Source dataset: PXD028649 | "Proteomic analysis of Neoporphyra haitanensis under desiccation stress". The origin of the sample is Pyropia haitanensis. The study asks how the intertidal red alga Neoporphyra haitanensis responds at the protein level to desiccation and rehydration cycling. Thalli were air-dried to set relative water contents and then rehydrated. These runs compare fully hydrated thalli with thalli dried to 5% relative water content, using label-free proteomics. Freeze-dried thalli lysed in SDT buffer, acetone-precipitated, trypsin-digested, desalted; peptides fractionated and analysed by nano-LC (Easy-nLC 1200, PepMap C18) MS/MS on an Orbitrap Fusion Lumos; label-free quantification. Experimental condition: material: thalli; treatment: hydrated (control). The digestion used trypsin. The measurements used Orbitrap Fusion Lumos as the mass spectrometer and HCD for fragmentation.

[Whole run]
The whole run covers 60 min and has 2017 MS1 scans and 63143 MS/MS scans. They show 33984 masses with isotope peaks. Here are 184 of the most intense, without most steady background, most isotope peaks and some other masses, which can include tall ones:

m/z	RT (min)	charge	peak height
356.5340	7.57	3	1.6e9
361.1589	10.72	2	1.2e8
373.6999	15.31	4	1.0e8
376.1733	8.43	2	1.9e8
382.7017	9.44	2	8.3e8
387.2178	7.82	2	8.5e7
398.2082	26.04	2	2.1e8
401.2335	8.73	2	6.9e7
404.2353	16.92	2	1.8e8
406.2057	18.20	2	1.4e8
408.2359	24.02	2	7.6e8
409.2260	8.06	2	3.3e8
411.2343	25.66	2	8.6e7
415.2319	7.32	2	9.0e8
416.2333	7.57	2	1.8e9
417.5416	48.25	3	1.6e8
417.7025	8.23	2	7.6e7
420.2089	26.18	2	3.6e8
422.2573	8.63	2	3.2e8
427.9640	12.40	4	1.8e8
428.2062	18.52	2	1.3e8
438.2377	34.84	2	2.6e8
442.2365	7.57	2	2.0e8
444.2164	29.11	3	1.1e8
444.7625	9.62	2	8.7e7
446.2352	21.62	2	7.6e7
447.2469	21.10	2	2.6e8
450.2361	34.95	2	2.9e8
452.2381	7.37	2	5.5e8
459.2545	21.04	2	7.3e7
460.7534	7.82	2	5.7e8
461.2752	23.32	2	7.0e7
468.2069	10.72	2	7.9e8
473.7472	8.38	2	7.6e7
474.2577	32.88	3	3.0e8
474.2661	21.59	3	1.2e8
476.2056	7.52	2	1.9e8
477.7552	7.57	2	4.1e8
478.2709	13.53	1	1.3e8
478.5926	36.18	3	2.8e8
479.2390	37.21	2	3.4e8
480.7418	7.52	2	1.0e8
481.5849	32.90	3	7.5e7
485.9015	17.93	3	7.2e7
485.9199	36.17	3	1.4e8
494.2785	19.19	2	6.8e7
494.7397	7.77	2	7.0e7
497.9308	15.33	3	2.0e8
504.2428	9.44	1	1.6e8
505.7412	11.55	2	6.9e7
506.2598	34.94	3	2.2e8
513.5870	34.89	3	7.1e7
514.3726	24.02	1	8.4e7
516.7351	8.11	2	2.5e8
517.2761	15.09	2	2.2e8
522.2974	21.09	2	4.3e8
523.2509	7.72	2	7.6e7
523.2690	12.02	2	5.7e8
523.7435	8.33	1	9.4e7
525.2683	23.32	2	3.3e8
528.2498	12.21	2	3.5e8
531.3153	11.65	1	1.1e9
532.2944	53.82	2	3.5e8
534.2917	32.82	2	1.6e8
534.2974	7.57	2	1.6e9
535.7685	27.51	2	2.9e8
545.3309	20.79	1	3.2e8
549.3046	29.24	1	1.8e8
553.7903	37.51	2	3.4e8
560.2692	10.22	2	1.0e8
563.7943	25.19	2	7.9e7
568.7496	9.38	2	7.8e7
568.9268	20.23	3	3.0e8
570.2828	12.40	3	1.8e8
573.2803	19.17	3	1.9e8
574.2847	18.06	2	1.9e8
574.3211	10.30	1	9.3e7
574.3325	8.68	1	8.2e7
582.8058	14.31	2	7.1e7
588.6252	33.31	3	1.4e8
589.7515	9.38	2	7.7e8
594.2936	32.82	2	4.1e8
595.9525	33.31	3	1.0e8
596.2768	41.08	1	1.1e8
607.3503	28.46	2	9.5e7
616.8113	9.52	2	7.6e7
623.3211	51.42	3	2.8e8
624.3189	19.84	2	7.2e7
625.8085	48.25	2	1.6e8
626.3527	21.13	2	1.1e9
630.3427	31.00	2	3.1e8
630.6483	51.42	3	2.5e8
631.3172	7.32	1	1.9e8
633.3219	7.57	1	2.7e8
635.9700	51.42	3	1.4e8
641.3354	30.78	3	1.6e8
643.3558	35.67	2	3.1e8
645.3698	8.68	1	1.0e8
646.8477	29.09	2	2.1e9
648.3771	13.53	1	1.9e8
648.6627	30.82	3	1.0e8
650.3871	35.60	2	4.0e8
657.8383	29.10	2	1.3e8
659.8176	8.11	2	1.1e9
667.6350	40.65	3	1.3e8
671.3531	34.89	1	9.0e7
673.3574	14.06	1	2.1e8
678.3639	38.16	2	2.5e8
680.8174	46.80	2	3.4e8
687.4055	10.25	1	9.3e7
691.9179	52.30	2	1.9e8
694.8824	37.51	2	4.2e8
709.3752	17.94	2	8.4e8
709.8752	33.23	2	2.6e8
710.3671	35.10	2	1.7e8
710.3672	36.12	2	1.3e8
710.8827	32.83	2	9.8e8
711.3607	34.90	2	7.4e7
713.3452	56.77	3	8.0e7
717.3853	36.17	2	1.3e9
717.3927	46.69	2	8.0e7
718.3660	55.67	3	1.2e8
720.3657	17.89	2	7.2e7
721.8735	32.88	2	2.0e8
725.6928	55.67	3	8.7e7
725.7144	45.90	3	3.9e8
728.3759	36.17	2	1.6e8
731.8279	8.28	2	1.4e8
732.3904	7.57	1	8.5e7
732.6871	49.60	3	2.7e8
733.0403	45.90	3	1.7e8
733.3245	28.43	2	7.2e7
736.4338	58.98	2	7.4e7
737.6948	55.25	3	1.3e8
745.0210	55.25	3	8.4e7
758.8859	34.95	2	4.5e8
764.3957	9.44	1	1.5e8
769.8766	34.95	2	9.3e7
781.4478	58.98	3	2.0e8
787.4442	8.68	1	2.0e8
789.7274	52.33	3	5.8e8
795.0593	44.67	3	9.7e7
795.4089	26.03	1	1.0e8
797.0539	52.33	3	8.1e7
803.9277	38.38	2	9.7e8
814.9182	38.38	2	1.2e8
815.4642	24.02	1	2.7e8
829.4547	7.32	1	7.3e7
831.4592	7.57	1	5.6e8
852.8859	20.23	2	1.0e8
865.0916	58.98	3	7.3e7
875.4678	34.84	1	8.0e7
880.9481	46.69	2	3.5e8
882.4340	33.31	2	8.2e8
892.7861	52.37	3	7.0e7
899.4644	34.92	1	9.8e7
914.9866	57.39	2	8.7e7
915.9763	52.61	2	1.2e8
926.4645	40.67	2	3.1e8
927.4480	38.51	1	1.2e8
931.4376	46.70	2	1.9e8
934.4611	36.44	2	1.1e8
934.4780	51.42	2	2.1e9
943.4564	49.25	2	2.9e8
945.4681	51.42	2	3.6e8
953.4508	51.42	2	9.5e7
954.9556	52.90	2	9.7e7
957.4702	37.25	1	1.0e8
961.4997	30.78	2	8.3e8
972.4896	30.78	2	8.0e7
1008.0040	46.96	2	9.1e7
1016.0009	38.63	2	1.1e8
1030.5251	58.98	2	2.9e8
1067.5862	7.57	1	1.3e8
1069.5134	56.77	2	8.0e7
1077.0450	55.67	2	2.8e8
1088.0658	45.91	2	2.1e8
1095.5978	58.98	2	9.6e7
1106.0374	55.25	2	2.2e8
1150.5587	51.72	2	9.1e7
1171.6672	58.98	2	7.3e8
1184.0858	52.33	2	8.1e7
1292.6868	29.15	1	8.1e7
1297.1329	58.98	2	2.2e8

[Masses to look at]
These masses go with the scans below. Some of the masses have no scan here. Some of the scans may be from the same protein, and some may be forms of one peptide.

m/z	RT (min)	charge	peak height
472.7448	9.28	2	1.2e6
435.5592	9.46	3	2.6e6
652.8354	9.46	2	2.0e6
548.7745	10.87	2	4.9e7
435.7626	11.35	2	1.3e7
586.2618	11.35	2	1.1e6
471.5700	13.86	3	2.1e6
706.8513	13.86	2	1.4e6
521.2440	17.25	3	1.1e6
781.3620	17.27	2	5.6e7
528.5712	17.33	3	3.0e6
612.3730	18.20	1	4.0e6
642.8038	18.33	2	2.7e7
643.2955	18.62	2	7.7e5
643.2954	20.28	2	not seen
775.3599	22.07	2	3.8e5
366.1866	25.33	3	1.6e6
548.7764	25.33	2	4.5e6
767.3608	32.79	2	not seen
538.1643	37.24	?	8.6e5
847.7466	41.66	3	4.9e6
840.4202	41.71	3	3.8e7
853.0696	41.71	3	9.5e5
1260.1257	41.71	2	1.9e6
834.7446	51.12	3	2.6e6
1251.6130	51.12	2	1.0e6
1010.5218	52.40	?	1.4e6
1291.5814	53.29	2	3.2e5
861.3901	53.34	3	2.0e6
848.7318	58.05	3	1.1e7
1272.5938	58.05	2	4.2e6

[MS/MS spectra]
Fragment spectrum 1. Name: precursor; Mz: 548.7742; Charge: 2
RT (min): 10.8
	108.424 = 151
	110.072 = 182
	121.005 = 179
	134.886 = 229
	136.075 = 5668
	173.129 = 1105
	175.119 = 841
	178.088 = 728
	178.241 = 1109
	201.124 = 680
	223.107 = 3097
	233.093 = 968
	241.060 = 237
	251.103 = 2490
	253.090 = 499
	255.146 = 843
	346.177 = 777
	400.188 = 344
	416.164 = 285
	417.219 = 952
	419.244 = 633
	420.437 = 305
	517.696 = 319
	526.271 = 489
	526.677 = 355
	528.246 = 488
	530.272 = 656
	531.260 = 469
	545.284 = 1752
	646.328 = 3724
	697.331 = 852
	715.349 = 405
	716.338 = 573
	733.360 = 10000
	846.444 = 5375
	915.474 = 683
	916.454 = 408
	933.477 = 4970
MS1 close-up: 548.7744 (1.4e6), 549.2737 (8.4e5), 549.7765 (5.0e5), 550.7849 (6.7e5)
Peptide: YSLSTQNQR - 99%
From: Phycobilisome rod-core linker polypeptide cpcG (cpcG, Q1XDC2, Pyropia yezoensis)
Fragment matches: 175.119 y1+; 417.219 y3+; 545.284 y4+; 646.328 y5+; 733.360 y6+; 846.444 y7+; 933.477 y8+; 251.103 b2+; 715.349 y6-H2O+; 716.338 y6-NH3+; 915.474 y8-H2O+; 916.454 y8-NH3+; 233.093 b2-H2O+; 346.177 b3-H2O+; 223.107 a2+; 173.129 internal SL-CO; 201.124 internal SL; 136.075 imm. Y

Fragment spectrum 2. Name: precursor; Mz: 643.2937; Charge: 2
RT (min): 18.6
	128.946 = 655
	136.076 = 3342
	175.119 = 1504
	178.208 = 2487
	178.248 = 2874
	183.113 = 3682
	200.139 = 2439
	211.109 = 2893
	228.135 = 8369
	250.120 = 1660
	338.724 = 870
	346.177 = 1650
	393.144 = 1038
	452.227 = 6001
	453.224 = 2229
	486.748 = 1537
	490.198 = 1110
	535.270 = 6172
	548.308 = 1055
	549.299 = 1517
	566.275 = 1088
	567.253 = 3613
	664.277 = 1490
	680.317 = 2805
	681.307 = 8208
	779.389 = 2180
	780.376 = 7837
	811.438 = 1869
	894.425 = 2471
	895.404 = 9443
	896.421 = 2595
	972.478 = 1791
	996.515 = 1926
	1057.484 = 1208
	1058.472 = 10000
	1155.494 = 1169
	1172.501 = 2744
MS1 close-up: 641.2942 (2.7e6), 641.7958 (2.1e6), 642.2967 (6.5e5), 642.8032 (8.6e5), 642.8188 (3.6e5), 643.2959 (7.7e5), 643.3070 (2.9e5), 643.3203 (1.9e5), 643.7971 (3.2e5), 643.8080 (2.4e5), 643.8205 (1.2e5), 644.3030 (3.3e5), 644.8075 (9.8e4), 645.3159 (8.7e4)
Peptide: LNYDVNN[Deamidated]NYR - 90%; or LNYDVN[Deamidated]NNYR - 5%
The site of the modification is ambiguous.
From: Phycobilisome rod-core linker polypeptide cpcG (cpcG, Q1XDC2, Pyropia yezoensis)
Fragment matches (best match): 175.119 y1+; 452.227 y3+; 567.253 y4+; 681.307 y5+; 780.376 y6+; 895.404 y7+; 1058.472 y8+; 1172.501 y9+; 228.135 b2+; 664.277 y5-NH3+; 211.109 b2-NH3+; 200.139 a2+; 393.144 internal NYD; 136.076 imm. Y

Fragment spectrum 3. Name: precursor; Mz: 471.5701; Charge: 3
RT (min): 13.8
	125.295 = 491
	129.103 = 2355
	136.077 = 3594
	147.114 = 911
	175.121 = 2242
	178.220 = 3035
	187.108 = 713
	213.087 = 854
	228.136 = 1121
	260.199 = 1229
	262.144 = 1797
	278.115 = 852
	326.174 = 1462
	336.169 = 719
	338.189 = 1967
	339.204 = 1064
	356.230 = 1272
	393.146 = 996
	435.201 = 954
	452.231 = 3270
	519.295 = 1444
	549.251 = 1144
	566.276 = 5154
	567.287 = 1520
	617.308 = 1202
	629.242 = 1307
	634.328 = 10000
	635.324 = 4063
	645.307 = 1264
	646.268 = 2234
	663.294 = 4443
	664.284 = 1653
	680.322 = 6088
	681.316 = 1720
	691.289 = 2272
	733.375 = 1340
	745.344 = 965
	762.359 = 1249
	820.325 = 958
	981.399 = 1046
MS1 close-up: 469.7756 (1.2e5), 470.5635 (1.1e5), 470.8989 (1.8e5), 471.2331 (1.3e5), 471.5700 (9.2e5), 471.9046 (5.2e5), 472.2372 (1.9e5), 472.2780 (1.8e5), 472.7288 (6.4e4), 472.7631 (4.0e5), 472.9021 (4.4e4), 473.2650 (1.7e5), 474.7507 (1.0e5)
Peptide: KLNYDVNNNYR - 99%
From: Phycobilisome rod-core linker polypeptide cpcG (cpcG, Q1XDC2, Pyropia yezoensis)
Fragment matches: 175.121 y1+; 338.189 y2+; 452.231 y3+; 566.276 y4+; 680.322 y5+; 356.230 b3+; 519.295 b4+; 634.328 b5+; 435.201 y3-NH3+; 549.251 y4-NH3+; 663.294 y5-NH3+; 762.359 y6-NH3+; 339.204 b3-NH3+; 617.308 b5-NH3+; 228.136 internal LN; 278.115 internal NY; 393.146 internal NYD; 136.077 imm. Y

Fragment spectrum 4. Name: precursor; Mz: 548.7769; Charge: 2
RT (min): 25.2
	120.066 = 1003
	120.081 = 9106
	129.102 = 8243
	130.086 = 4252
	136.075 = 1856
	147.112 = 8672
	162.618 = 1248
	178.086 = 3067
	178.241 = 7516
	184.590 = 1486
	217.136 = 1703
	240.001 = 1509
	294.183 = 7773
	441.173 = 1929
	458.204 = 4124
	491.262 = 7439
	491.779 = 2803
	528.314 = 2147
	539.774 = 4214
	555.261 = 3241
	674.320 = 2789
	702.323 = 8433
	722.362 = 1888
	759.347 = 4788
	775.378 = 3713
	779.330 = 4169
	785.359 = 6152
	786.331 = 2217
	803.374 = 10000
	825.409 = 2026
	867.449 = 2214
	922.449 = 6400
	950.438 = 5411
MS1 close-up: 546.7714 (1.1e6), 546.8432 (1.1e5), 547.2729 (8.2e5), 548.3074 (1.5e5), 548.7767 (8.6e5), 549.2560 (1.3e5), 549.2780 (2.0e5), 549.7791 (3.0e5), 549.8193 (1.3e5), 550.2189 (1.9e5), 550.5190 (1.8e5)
Peptide: DRGEPFTFK - 99%
From: Uncharacterized protein (I4F81_009915, A0ACC3CC75, Pyropia yezoensis)
Fragment matches: 147.112 y1+; 294.183 y2+; 825.409 y7+; 491.262 y8++; 458.204 b4+; 555.261 b5+; 702.323 b6+; 803.374 b7+; 950.438 b8+; 129.102 y1-H2O+; 130.086 y1-NH3+; 441.173 b4-NH3+; 785.359 b7-H2O+; 786.331 b7-NH3+; 775.378 a7+; 922.449 a8+; 539.774 p-H2O++; 120.081 imm. F

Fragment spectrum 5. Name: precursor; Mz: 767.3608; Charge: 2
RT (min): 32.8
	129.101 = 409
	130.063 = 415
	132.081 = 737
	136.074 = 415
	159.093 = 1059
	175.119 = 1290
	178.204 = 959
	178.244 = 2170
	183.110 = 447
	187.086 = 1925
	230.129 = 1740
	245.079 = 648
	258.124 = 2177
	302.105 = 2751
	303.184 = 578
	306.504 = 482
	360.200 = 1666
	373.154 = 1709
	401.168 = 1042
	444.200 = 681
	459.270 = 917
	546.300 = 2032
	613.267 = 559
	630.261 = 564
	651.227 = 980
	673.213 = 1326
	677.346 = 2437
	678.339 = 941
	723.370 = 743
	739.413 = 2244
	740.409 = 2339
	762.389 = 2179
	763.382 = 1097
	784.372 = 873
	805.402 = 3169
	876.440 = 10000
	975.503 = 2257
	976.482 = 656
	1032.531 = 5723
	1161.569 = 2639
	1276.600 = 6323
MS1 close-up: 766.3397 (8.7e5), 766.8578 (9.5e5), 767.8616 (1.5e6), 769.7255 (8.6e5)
Peptide: AWDEGVAQMSVGQR - 99%
From: Uncharacterized protein (I4F81_009915, A0ACC3CC75, Pyropia yezoensis)
Fragment matches: 175.119 y1+; 360.200 y3+; 459.270 y4+; 546.300 y5+; 677.346 y6+; 805.402 y7+; 876.440 y8+; 975.503 y9+; 1032.531 y10+; 1161.569 y11+; 1276.600 y12+; 258.124 b2+; 373.154 b3+; 230.129 a2+; 245.079 internal DE; 401.168 internal DEGV; 159.093 imm. W

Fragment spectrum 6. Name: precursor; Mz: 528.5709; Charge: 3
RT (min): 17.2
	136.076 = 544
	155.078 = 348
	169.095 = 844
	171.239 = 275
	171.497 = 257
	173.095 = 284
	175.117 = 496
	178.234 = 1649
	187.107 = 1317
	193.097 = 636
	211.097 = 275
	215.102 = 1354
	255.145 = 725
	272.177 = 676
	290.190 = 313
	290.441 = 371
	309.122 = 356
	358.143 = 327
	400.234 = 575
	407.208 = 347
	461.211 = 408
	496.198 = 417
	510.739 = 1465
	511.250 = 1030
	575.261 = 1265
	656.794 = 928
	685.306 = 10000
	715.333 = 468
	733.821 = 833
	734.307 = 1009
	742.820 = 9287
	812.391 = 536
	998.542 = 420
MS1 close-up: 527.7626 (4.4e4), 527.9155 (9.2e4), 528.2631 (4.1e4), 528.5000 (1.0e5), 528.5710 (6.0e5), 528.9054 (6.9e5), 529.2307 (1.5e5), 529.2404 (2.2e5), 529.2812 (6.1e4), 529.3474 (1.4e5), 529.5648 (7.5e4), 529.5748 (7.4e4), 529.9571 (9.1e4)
Peptide: unassigned

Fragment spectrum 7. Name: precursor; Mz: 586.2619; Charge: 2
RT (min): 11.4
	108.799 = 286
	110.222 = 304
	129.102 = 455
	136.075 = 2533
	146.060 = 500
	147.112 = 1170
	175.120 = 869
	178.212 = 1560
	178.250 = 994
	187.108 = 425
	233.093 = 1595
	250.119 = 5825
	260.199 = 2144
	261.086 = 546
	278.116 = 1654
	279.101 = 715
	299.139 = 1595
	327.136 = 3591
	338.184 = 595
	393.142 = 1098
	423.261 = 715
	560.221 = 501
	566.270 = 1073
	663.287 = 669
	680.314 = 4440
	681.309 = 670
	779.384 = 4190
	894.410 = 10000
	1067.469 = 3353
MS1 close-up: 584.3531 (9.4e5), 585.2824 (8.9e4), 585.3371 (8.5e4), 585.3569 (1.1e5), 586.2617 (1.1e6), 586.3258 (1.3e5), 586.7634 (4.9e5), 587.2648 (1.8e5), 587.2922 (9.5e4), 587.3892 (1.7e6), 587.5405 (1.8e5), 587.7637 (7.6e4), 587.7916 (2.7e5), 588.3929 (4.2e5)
Compared with scan 3, the neutral mass is about 241.18 Da lighter. The peaks in common include that scan's y1+, y2+, y4+ and y5+. Moved by the same mass: scan 3's b4+ to 278.116 (b2+ here), b5+ to 393.142 (b3+ here).
Peptide: NYDVNNNYR - 99%
From: Phycobilisome rod-core linker polypeptide cpcG (cpcG, Q1XDC2, Pyropia yezoensis)
Fragment matches: 175.120 y1+; 338.184 y2+; 566.270 y4+; 680.314 y5+; 779.384 y6+; 894.410 y7+; 278.116 b2+; 393.142 b3+; 663.287 y5-NH3+; 261.086 b2-NH3+; 250.119 a2+; 279.101 internal YD; 136.075 imm. Y

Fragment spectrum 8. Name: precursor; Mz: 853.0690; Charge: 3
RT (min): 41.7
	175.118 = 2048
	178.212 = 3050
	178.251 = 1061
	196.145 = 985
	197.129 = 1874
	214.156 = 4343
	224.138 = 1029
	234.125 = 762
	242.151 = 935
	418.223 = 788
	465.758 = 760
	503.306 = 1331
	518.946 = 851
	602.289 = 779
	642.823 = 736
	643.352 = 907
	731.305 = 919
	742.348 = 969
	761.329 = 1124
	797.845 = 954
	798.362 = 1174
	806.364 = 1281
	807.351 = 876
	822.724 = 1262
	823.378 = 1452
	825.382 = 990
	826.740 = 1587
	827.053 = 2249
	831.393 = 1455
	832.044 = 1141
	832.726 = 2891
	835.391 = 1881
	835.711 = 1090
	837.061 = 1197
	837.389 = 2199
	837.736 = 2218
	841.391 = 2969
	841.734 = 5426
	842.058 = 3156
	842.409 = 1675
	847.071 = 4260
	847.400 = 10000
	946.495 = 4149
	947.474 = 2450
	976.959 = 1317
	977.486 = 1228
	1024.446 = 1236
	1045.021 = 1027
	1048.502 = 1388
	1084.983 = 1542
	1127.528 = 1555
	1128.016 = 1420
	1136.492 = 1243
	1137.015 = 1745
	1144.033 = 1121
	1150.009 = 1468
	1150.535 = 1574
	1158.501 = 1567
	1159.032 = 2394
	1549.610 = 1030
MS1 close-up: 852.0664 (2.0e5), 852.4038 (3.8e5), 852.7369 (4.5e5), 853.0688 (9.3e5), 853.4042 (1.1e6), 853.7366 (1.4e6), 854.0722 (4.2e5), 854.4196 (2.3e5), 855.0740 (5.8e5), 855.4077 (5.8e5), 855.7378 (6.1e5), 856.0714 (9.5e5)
Peptide: QIFSEHQILSSTSDSNLESQLR with a calcium ion in place of two protons (+37.947 Da); the site is not settled - 40%; or none of these - 60%
From: Phycobilisome rod-core linker polypeptide cpcG (cpcG, Q1XDC2, Pyropia yezoensis), if the peptide is right
Fragment matches: 175.118 y1+; 946.495 y8+; 731.305 y13++; 976.959 y17++; 1084.983 y19++; 242.151 b2+; 742.348 b6+; 806.364 b14++; 835.391 y15-H2O++; 1150.009 y20-NH3++; 224.138 b2-H2O+; 797.845 b14-NH3++; 214.156 a2+; 847.071 p-H2O+++; 847.400 p-NH3+++

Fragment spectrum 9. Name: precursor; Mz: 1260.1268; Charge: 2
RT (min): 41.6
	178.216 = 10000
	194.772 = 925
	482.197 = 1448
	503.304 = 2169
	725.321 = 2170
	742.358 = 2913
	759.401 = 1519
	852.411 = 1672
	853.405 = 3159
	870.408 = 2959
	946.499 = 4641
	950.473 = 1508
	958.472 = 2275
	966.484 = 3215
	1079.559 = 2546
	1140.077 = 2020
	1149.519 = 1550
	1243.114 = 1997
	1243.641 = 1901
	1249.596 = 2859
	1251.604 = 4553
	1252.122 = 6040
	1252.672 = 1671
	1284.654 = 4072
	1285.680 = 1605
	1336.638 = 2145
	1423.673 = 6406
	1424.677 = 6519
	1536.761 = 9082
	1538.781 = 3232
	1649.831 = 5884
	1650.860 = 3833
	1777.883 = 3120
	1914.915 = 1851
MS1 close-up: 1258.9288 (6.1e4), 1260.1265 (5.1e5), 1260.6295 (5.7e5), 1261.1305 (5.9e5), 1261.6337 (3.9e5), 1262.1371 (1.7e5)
Peptide: QIFSEHQILSSTSDSNLESQLR - 90%
From: Phycobilisome rod-core linker polypeptide cpcG (cpcG, Q1XDC2, Pyropia yezoensis)
Fragment matches: 946.499 y8+; 1249.596 y11+; 1336.638 y12+; 1423.673 y13+; 1536.761 y14+; 1649.831 y15+; 1777.883 y16+; 1914.915 y17+; 742.358 b6+; 870.408 b7+; 725.321 b6-NH3+; 852.411 b7-H2O+; 966.484 b8-NH3+; 1079.559 b9-NH3+; 1251.604 p-NH3++; 482.197 internal SEHQ; 1424.677 y13+ iso1

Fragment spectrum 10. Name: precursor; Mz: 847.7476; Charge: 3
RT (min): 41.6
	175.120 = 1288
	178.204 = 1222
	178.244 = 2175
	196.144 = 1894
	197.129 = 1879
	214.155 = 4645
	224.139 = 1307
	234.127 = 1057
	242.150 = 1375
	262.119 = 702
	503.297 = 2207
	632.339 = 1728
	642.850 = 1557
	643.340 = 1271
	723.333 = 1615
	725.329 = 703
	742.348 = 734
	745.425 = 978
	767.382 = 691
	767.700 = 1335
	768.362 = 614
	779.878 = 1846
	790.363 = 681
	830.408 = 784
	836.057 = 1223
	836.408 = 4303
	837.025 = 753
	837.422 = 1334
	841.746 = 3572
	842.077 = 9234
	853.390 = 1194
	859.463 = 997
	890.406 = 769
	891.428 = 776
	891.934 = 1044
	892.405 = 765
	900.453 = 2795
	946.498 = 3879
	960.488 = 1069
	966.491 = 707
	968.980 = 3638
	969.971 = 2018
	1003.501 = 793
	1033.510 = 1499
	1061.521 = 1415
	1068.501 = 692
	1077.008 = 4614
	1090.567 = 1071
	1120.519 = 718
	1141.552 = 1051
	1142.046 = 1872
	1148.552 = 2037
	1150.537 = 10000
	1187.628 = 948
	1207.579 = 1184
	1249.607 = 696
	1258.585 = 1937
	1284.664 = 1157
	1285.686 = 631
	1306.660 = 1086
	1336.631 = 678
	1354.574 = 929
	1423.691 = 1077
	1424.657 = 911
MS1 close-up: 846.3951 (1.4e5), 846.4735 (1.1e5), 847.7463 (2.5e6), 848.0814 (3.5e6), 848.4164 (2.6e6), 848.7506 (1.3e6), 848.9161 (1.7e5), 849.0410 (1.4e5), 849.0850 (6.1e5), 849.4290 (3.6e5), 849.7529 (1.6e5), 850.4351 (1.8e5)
Peptide: none found

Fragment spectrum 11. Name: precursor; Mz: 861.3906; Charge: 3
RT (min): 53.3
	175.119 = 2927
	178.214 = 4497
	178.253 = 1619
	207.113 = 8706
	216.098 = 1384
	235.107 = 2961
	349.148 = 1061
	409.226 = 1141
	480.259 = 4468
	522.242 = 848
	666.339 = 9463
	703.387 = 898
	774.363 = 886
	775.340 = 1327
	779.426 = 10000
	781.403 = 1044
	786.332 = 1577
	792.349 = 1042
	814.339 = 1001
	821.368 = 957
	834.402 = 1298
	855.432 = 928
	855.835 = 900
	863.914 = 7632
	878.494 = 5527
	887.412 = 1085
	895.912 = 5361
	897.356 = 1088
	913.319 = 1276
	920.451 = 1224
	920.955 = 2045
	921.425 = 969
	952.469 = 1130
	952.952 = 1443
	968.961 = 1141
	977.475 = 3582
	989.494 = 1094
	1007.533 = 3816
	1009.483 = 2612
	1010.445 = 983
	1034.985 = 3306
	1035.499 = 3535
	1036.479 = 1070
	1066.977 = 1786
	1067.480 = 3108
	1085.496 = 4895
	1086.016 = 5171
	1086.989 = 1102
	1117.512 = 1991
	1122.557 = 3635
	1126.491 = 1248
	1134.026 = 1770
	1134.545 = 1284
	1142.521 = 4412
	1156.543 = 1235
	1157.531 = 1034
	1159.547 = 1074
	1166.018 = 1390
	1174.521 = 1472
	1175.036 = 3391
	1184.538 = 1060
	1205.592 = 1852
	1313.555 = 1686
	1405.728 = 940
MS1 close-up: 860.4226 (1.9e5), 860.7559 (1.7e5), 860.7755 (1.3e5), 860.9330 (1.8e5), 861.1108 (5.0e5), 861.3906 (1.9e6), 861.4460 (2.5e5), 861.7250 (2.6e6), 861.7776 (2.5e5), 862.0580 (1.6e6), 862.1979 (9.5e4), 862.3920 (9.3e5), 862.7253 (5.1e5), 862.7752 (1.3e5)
Peptide: AYNTDNLPSSVEM[Oxidation]DEVIWAAYR plus a sodium ion in place of a proton (+21.982 Da), site not determined - 90%
From: a variant or close relative of Phycobilisome rod-core linker polypeptide cpcG (cpcG, Q1XDC2, Pyropia yezoensis)
Fragment matches: 175.119 y1+; 409.226 y3+; 480.259 y4+; 666.339 y5+; 779.426 y6+; 878.494 y7+; 1007.533 y8+; 1122.557 y9+; 895.912 y15++; 1009.483 y17++; 1066.977 y18++; 1117.512 y19++; 1174.521 y20++; 235.107 b2+; 349.148 b3+; 792.349 b7+; 1313.555 b12+; 1205.592 y10-CH4SO+; 977.475 y17-CH4SO++; 1034.985 y18-CH4SO++; 1166.018 y20-NH3++; 775.340 b7-NH3+; 207.113 a2+; 216.098 internal NT; 1067.480 y18++ iso1

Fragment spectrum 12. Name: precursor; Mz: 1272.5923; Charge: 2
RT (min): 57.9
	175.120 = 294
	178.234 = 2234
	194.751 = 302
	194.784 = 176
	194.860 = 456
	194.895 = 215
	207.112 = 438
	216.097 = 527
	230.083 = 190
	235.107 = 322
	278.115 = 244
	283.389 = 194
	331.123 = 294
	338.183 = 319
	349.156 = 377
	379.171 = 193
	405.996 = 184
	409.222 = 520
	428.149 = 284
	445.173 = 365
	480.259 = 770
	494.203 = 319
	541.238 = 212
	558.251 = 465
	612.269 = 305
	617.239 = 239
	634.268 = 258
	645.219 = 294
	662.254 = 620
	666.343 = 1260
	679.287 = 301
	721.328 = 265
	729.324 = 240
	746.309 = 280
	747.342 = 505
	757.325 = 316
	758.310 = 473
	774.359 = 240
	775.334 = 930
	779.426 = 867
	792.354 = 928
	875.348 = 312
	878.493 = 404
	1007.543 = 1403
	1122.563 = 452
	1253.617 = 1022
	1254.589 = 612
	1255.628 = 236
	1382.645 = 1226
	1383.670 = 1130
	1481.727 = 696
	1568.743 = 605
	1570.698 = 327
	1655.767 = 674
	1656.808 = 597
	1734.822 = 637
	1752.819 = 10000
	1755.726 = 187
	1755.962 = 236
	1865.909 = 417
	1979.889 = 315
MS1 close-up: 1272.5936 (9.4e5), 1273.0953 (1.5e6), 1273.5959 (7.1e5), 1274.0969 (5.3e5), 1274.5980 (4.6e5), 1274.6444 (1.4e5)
Against scan 11, the neutral mass is about 37.98 Da lighter. Shared peaks include that scan's y1+, y3+, y4+, y5+, y6+, y7+, y8+ and y9+.
Peptide: AYNTDNLPSSVEMDEVIWAAYR - 99%
From: a variant or close relative of Phycobilisome rod-core linker polypeptide cpcG (cpcG, Q1XDC2, Pyropia yezoensis)
Fragment matches: 175.120 y1+; 338.183 y2+; 409.222 y3+; 480.259 y4+; 666.343 y5+; 779.426 y6+; 878.493 y7+; 1007.543 y8+; 1122.563 y9+; 1253.617 y10+; 1382.645 y11+; 1481.727 y12+; 1568.743 y13+; 1655.767 y14+; 1752.819 y15+; 1865.909 y16+; 235.107 b2+; 349.156 b3+; 792.354 b7+; 1734.822 y15-H2O+; 662.254 b6-NH3+; 775.334 b7-NH3+; 207.112 a2+; 216.097 internal NT; 278.115 internal YN; 331.123 internal NTD; 445.173 internal NTDN

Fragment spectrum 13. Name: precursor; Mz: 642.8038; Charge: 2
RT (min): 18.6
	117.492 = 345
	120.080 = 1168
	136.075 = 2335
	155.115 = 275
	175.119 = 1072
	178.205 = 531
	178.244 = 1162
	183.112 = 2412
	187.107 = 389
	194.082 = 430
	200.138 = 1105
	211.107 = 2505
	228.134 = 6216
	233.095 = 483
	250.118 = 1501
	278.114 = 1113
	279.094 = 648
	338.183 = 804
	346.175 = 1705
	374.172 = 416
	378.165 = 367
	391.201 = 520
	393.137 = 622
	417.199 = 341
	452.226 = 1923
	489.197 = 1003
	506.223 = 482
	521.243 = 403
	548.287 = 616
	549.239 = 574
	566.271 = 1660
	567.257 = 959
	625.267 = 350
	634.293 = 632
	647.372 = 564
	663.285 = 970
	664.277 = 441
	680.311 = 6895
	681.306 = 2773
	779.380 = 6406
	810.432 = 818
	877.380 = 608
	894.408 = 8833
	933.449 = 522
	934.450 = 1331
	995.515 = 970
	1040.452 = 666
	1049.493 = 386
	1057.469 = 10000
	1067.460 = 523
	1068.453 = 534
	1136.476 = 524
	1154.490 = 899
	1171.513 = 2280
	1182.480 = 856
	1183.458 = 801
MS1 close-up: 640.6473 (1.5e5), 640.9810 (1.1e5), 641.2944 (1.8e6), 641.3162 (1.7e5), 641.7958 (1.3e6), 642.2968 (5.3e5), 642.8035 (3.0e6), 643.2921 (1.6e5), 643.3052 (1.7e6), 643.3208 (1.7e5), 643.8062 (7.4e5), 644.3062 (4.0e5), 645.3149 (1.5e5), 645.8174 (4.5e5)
Relative to scan 2, this peptide measures about 0.98 Da lighter. The peaks in common include that scan's b2+, y1+ and y3+. Shifted by that mass: scan 2's y4+ to 566.271, y5+ to 680.311, y6+ to 779.380, y7+ to 894.408, y8+ to 1057.469.
Peptide: LNYDVNNNYR - 99%
From: Phycobilisome rod-core linker polypeptide cpcG (cpcG, Q1XDC2, Pyropia yezoensis)
Fragment matches: 175.119 y1+; 338.183 y2+; 452.226 y3+; 566.271 y4+; 680.311 y5+; 779.380 y6+; 894.408 y7+; 1057.469 y8+; 1171.513 y9+; 228.134 b2+; 391.201 b3+; 506.223 b4+; 549.239 y4-NH3+; 663.285 y5-NH3+; 877.380 y7-NH3+; 1040.452 y8-NH3+; 1154.490 y9-NH3+; 211.107 b2-NH3+; 374.172 b3-NH3+; 489.197 b4-NH3+; 200.138 a2+; 634.293 p-NH3++; 250.118 internal NY-CO; 278.114 internal NY; 378.165 internal YDV; 136.075 imm. Y

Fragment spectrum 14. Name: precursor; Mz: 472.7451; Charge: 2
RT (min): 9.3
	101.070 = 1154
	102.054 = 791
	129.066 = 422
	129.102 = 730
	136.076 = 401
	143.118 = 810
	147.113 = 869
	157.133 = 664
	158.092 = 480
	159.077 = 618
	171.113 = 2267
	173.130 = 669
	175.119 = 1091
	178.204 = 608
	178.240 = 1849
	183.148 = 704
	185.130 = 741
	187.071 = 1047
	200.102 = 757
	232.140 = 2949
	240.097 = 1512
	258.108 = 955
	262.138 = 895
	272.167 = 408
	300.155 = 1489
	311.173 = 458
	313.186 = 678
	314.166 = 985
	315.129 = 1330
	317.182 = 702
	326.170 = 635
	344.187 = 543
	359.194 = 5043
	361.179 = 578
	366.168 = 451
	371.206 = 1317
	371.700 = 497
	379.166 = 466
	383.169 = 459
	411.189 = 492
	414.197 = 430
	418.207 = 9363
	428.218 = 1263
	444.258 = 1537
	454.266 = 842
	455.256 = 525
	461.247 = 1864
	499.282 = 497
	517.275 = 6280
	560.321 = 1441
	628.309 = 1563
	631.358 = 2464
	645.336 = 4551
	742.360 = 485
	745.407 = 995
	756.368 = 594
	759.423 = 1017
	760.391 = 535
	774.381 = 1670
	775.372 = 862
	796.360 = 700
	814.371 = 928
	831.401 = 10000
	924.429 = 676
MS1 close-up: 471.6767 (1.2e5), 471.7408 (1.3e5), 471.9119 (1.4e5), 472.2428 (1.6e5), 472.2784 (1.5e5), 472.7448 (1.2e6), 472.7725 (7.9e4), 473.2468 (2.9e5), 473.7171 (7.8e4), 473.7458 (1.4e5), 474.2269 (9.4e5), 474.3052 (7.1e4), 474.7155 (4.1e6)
Peptide: not identified

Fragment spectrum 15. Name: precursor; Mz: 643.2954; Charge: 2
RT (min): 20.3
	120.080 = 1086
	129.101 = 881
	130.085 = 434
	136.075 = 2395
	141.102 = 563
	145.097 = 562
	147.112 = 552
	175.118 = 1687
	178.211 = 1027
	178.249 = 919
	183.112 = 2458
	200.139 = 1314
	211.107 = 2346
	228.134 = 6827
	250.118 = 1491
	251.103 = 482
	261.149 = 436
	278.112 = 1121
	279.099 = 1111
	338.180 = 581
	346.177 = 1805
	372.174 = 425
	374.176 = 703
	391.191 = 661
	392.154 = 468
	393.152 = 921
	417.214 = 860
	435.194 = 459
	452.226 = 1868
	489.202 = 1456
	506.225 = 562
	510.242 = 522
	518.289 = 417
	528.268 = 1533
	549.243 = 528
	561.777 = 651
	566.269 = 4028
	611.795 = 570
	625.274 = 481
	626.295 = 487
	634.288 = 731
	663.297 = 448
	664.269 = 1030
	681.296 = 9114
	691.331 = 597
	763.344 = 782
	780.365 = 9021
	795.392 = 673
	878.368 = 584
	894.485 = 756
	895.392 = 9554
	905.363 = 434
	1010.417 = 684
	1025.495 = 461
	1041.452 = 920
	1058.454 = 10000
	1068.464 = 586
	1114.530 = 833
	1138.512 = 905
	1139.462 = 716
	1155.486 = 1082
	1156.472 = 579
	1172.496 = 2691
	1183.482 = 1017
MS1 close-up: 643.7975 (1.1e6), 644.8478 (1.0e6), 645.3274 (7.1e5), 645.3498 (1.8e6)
The same precursor as scan 2, but 2 min later. A modification may sit on another residue here, which would move the fragments between the two sites. The peaks in common include that scan's b2+, y1+, y3+, y5+, y6+, y7+, y8+ and y9+.
Peptide: LNYDVN[Deamidated]NNYR - 95%
From: Phycobilisome rod-core linker polypeptide cpcG (cpcG, Q1XDC2, Pyropia yezoensis)
Fragment matches: 175.118 y1+; 338.180 y2+; 452.226 y3+; 566.269 y4+; 681.296 y5+; 780.365 y6+; 895.392 y7+; 1058.454 y8+; 1172.496 y9+; 228.134 b2+; 391.191 b3+; 506.225 b4+; 435.194 y3-NH3+; 549.243 y4-NH3+; 664.269 y5-NH3+; 763.344 y6-NH3+; 878.368 y7-NH3+; 1155.486 y9-NH3+; 211.107 b2-NH3+; 374.176 b3-NH3+; 489.202 b4-NH3+; 200.139 a2+; 634.288 p-H2O++; 250.118 internal NY-CO; 251.103 internal YD-CO; 278.112 internal NY; 279.099 internal YD; 392.154 internal NNY; 136.075 imm. Y

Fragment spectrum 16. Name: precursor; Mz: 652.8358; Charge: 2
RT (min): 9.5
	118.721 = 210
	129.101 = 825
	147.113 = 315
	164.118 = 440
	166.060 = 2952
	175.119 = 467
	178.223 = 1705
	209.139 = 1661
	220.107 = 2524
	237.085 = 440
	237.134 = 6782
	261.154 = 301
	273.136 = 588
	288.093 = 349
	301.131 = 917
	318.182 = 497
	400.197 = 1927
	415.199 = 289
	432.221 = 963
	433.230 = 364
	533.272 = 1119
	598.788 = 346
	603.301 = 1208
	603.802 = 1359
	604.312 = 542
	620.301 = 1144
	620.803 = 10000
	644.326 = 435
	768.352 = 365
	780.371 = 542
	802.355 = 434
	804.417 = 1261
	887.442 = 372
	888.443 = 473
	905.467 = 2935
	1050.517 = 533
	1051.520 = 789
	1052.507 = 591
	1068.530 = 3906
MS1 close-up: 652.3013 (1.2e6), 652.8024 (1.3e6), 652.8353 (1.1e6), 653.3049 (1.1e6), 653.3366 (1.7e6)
Peptide: VHYTGTLTNGNK - 99%
From: Uncharacterized protein (I4F81_009915, A0ACC3CC75, Pyropia yezoensis)
Fragment matches: 147.113 y1+; 261.154 y2+; 318.182 y3+; 432.221 y4+; 533.272 y5+; 804.417 y8+; 905.467 y9+; 1068.530 y10+; 603.301 y11++; 237.134 b2+; 400.197 b3+; 129.101 y1-H2O+; 415.199 y4-NH3+; 887.442 y9-H2O+; 888.443 y9-NH3+; 1050.517 y10-H2O+; 1051.520 y10-NH3+; 209.139 a2+; 644.326 p-NH3++; 273.136 internal HY-CO; 301.131 internal HY; 603.802 y11++ iso1

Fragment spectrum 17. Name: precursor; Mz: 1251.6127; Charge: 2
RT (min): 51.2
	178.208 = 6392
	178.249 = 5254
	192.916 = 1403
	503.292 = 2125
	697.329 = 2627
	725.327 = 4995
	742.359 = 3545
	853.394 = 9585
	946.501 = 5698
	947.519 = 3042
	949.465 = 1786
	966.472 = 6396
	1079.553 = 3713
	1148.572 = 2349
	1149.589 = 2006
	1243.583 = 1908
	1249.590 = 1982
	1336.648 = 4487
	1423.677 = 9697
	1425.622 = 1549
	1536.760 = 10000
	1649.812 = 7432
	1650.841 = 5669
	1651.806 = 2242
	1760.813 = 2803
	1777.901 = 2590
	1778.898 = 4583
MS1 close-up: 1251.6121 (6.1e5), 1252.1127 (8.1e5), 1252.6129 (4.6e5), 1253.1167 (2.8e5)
Compared with scan 9, the neutral mass is about 17.03 Da lighter. Shared peaks include that scan's y8+, y11+, y12+, y13+, y14+, y15+ and y16+. Shifted by that mass: scan 9's b6+ to 725.327, b7+ to 853.394.
Peptide: [Gln->pyro-Glu]-QIFSEHQILSSTSDSNLESQLR - 90%
From: Phycobilisome rod-core linker polypeptide cpcG (cpcG, Q1XDC2, Pyropia yezoensis)
Fragment matches: 503.292 y4+; 946.501 y8+; 1148.572 y10+; 1249.590 y11+; 1336.648 y12+; 1423.677 y13+; 1536.760 y14+; 1649.812 y15+; 1777.901 y16+; 725.327 b6+; 853.394 b7+; 966.472 b8+; 1079.553 b9+; 949.465 y17-NH3++; 697.329 a6+; 1778.898 y16+ iso1

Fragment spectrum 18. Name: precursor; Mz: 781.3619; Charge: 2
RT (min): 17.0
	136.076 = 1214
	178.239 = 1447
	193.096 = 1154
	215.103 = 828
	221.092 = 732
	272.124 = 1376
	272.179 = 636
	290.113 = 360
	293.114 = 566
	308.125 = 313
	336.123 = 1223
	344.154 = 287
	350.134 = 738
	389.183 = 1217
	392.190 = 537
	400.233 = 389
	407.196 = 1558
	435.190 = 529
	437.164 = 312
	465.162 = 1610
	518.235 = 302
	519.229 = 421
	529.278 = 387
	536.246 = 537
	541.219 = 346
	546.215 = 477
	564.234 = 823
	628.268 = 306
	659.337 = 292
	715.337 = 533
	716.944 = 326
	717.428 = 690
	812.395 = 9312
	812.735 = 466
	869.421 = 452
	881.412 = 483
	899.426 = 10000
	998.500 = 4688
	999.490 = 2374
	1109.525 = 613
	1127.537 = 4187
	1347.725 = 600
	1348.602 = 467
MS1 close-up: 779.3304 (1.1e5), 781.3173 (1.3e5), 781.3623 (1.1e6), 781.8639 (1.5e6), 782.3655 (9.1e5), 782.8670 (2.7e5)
Peptide: VDGYEVSPGEEQPR - 99%
From: Phycobilisome rod-core linker polypeptide cpcG (cpcG, Q1XDC2, Pyropia yezoensis)
Fragment matches: 400.233 y3+; 529.278 y4+; 715.337 y6+; 812.395 y7+; 899.426 y8+; 998.500 y9+; 1127.537 y10+; 215.103 b2+; 272.124 b3+; 435.190 b4+; 564.234 b5+; 881.412 y8-H2O+; 1109.525 y10-H2O+; 546.215 b5-H2O+; 407.196 a4+; 193.096 internal GY-CO; 221.092 internal GY; 293.114 internal YE; 336.123 internal DGY; 350.134 internal GYE; 465.162 internal DGYE; 136.076 imm. Y

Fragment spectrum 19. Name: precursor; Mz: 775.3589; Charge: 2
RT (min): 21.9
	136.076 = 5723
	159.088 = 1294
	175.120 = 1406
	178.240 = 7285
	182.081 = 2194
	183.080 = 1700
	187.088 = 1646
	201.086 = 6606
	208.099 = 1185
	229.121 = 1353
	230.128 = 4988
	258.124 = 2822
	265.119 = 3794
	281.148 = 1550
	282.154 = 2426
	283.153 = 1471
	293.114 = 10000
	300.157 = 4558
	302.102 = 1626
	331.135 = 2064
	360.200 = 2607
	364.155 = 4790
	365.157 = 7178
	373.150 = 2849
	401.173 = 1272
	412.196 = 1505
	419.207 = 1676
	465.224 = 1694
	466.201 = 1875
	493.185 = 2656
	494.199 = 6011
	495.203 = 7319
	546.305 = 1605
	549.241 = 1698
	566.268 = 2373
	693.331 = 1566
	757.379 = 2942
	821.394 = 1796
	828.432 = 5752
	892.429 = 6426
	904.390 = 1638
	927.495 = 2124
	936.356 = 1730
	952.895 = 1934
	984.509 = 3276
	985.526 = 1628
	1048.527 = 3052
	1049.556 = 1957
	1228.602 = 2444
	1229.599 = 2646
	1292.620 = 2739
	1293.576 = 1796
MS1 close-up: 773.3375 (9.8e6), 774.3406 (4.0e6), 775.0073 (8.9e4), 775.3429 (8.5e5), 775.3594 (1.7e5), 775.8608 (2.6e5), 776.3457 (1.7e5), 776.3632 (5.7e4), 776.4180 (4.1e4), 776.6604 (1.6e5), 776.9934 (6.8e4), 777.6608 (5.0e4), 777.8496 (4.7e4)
Relative to scan 5, this peptide measures about 16.00 Da heavier. Recurring here: scan 5's b2+, b3+, y1+, y3+ and y5+. Moved by the same mass: that scan's y6+ to 693.331, y7+ to 821.394, y8+ to 892.429, y10+ to 1048.527.
Peptide: AWDEGVAQM[Oxidation]SVGQR - 99%
From: Uncharacterized protein (I4F81_009915, A0ACC3CC75, Pyropia yezoensis)
Fragment matches: 175.120 y1+; 360.200 y3+; 546.305 y5+; 693.331 y6+; 821.394 y7+; 892.429 y8+; 1048.527 y10+; 258.124 b2+; 373.150 b3+; 828.432 y8-CH4SO+; 927.495 y9-CH4SO+; 230.128 a2+

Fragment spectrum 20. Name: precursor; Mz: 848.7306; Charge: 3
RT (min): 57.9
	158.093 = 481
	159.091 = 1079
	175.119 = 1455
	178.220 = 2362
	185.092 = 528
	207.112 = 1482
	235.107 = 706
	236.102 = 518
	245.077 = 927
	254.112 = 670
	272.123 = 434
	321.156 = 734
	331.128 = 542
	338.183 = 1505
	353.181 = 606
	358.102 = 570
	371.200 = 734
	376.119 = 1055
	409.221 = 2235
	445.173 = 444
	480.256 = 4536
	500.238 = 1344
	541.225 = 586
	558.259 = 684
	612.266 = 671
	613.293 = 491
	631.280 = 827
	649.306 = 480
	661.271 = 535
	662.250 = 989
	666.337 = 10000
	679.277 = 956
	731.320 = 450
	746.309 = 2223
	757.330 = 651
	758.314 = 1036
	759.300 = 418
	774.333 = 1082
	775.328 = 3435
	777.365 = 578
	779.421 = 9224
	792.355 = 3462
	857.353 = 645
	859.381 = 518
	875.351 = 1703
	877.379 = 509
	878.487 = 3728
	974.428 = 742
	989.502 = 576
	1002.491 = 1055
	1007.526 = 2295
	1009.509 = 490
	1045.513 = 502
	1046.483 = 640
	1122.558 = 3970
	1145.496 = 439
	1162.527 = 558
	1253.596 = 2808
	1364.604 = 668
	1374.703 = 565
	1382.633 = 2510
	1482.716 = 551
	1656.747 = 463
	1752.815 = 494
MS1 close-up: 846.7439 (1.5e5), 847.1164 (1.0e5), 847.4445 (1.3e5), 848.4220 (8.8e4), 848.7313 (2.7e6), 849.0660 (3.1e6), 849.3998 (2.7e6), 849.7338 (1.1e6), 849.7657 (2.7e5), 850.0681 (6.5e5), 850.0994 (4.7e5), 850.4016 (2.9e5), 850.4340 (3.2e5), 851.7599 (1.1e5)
The same neutral mass as scan 12, at another charge and at about the same time. Shared peaks include that scan's y5+, y6+, y7+, y8+, y9+, y10+, y11+ and y15+.
Peptide: AYNTDNLPSSVEMDEVIWAAYR - 99%
From: a variant or close relative of Phycobilisome rod-core linker polypeptide cpcG (cpcG, Q1XDC2, Pyropia yezoensis)
Fragment matches: 175.119 y1+; 338.183 y2+; 409.221 y3+; 480.256 y4+; 666.337 y5+; 779.421 y6+; 878.487 y7+; 1007.526 y8+; 1122.558 y9+; 1253.596 y10+; 1382.633 y11+; 1752.815 y15+; 235.107 b2+; 679.277 b6+; 792.355 b7+; 1162.527 b11+; 158.093 y1-NH3+; 649.306 y5-NH3+; 989.502 y8-H2O+; 1364.604 y11-H2O+; 662.250 b6-NH3+; 774.333 b7-H2O+; 775.328 b7-NH3+; 1145.496 b11-NH3+; 207.112 a2+; 321.156 a3+; 185.092 internal PS; 245.077 internal DE; 254.112 internal PSS-H2O; 272.123 internal PSS; 376.119 internal EMD; 500.238 internal PSSVE; 631.280 internal PSSVEM; 159.091 imm. W

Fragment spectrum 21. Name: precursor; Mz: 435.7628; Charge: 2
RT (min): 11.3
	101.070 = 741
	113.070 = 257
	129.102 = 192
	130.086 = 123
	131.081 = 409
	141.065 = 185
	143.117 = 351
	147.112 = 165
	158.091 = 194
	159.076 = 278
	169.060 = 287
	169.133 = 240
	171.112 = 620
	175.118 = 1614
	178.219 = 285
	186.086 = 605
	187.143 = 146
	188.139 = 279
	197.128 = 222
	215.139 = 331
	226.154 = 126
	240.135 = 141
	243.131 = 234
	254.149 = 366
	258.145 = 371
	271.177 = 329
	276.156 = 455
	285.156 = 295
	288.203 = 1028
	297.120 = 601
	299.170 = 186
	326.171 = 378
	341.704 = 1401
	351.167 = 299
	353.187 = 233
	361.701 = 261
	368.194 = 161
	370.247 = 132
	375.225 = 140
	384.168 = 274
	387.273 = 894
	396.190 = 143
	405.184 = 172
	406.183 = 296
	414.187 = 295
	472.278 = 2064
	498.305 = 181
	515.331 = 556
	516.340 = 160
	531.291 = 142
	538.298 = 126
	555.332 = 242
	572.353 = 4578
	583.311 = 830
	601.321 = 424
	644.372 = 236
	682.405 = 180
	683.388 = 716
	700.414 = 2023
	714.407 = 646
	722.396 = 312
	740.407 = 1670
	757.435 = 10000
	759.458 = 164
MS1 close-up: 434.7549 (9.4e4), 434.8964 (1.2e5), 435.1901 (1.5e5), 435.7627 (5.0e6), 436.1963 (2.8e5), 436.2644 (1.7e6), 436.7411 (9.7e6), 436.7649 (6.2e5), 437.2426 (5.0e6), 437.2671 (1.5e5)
Peptide: IGQGQVIR - 99%
From: Uncharacterized protein (I4F81_009915, A0ACC3CC75, Pyropia yezoensis)
Fragment matches: 175.118 y1+; 288.203 y2+; 387.273 y3+; 515.331 y4+; 572.353 y5+; 700.414 y6+; 757.435 y7+; 171.112 b2+; 299.170 b3+; 583.311 b6+; 158.091 y1-NH3+; 370.247 y3-NH3+; 498.305 y4-NH3+; 555.332 y5-NH3+; 683.388 y6-NH3+; 740.407 y7-NH3+; 143.117 a2+; 271.177 a3+; 186.086 internal GQ; 285.156 internal GQV; 101.070 imm. Q

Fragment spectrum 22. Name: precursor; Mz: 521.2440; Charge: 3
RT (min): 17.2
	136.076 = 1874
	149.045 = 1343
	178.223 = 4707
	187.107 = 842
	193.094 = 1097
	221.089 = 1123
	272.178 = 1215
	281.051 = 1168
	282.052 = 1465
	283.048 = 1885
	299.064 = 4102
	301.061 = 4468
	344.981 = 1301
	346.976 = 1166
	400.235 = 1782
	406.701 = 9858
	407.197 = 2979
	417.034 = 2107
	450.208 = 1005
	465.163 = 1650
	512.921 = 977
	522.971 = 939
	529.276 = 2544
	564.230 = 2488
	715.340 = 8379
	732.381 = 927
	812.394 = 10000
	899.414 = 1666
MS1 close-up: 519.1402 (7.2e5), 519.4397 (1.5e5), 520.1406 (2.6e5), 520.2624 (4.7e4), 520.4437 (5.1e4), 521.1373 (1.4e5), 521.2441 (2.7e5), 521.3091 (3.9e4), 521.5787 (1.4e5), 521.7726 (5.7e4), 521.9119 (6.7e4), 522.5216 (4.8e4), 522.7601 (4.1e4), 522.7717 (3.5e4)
Same neutral mass as scan 18, at another charge and at about the same time. Shared peaks include scan 18's b5+, y3+, y4+, y6+, y7+ and y8+.
Peptide: VDGYEVSPGEEQPR - 90%
From: Phycobilisome rod-core linker polypeptide cpcG (cpcG, Q1XDC2, Pyropia yezoensis)
Fragment matches: 400.235 y3+; 529.276 y4+; 715.340 y6+; 812.394 y7+; 406.701 y7++; 899.414 y8+; 450.208 y8++; 564.230 b5+; 187.107 a2+; 465.163 internal DGYE; 136.076 imm. Y

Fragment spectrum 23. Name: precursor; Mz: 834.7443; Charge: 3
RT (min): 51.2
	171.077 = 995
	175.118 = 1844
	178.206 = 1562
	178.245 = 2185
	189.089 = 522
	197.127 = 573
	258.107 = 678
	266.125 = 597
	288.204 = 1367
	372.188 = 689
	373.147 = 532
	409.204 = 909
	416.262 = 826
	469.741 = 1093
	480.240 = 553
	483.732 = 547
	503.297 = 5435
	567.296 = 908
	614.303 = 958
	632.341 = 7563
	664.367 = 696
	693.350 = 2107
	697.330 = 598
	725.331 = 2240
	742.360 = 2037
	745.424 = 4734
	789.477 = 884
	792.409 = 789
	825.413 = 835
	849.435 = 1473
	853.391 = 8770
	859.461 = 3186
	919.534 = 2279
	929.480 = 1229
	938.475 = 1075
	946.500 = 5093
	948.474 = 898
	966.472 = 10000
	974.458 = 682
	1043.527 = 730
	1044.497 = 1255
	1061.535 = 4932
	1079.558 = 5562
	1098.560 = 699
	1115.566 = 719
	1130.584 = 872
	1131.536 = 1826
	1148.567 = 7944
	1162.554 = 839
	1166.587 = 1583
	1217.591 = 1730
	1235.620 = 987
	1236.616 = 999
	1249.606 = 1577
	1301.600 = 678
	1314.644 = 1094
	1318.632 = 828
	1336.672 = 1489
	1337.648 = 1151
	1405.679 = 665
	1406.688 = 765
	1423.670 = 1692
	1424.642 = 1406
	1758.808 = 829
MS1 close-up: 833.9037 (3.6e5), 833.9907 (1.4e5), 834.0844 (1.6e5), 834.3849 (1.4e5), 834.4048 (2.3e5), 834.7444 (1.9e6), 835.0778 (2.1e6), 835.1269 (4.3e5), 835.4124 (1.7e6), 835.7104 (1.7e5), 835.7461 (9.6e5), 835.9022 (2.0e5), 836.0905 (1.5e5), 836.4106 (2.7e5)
The same neutral mass as scan 17, in a different charge state and at about the same time. The peaks in common include that scan's b7+, b8+, b9+, y4+, y8+, y10+, y11+ and y13+.
Peptide: [Gln->pyro-Glu]-QIFSEHQILSSTSDSNLESQLR - 99%
From: Phycobilisome rod-core linker polypeptide cpcG (cpcG, Q1XDC2, Pyropia yezoensis)
Fragment matches: 175.118 y1+; 288.204 y2+; 416.262 y3+; 503.297 y4+; 632.341 y5+; 745.424 y6+; 859.461 y7+; 946.500 y8+; 1061.535 y9+; 1148.567 y10+; 1249.606 y11+; 1423.670 y13+; 825.413 y15++; 372.188 b3+; 725.331 b6+; 853.391 b7+; 966.472 b8+; 483.732 b8++; 1079.558 b9+; 1166.587 b10+; 929.480 y8-NH3+; 1043.527 y9-H2O+; 1044.497 y9-NH3+; 1131.536 y10-NH3+; 1318.632 y12-H2O+; 1405.679 y13-H2O+; 948.474 b8-H2O+; 1235.620 b11-H2O+; 1336.672 b12-H2O+; 1337.648 b12-NH3+; 197.127 a2+; 697.330 a6+; 938.475 a8+; 171.077 internal ST-H2O; 189.089 internal ST; 266.125 internal HQ; 1236.616 b11-H2O+ iso1; 1406.688 y13-H2O+ iso1

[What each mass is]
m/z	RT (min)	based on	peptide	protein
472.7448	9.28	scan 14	unlabelled	-
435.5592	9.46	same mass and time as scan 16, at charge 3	VHYTGTLTNGNK	Uncharacterized protein (A0ACC3CC75)
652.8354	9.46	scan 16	VHYTGTLTNGNK	Uncharacterized protein (A0ACC3CC75)
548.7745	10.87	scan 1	YSLSTQNQR	cpcG
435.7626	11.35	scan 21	IGQGQVIR	Uncharacterized protein (A0ACC3CC75)
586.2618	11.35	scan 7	NYDVNNNYR	cpcG
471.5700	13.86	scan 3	KLNYDVNNNYR	cpcG
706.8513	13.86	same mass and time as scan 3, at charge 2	KLNYDVNNNYR	cpcG
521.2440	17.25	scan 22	VDGYEVSPGEEQPR	cpcG
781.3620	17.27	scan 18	VDGYEVSPGEEQPR	cpcG
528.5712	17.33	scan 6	unlabelled	-
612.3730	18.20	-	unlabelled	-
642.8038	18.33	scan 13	LNYDVNNNYR	cpcG
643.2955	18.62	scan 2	LNYDVNN[Deamidated]NYR (site uncertain)	cpcG
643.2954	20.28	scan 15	LNYDVN[Deamidated]NNYR	cpcG
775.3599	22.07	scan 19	AWDEGVAQM[Oxidation]SVGQR	Uncharacterized protein (A0ACC3CC75)
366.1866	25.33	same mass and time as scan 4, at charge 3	DRGEPFTFK	Uncharacterized protein (A0ACC3CC75)
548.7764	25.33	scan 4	DRGEPFTFK	Uncharacterized protein (A0ACC3CC75)
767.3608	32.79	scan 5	AWDEGVAQMSVGQR	Uncharacterized protein (A0ACC3CC75)
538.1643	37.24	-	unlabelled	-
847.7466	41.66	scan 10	unlabelled	-
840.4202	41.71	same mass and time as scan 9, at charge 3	QIFSEHQILSSTSDSNLESQLR	cpcG
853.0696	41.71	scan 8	QIFSEHQILSSTSDSNLESQLR + a calcium ion in place of two protons (+37.947 Da) (site open) (only a guess)	cpcG, if the peptide is right
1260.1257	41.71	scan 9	QIFSEHQILSSTSDSNLESQLR	cpcG
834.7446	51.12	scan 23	[Gln->pyro-Glu]-QIFSEHQILSSTSDSNLESQLR	cpcG
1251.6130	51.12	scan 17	[Gln->pyro-Glu]-QIFSEHQILSSTSDSNLESQLR	cpcG
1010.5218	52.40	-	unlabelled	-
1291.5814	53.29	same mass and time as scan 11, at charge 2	AYNTDNLPSSVEM[Oxidation]DEVIWAAYR with a sodium ion in place of a proton (+21.982 Da) (unlocalised)	a variant or close relative of cpcG
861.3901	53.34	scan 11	AYNTDNLPSSVEM[Oxidation]DEVIWAAYR + a sodium ion in place of a proton (+21.982 Da) (site open)	a variant or close relative of cpcG
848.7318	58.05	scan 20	AYNTDNLPSSVEMDEVIWAAYR	a variant or close relative of cpcG
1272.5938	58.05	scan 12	AYNTDNLPSSVEMDEVIWAAYR	a variant or close relative of cpcG

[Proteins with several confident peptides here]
- Scans 1, 2, 3, 7, 9, 11, 12, 13, 15, 17, 18, 20, 22 and 23: 7 peptides of Phycobilisome rod-core linker polypeptide cpcG (cpcG, Q1XDC2, Pyropia yezoensis) or of its close relatives. Scan 8 may belong here too.
- Scans 4, 5, 16, 19 and 21: 4 peptides of Uncharacterized protein (I4F81_009915, A0ACC3CC75, Pyropia yezoensis). These scans cover residues 24-35 and 41-71 of its 107 residues.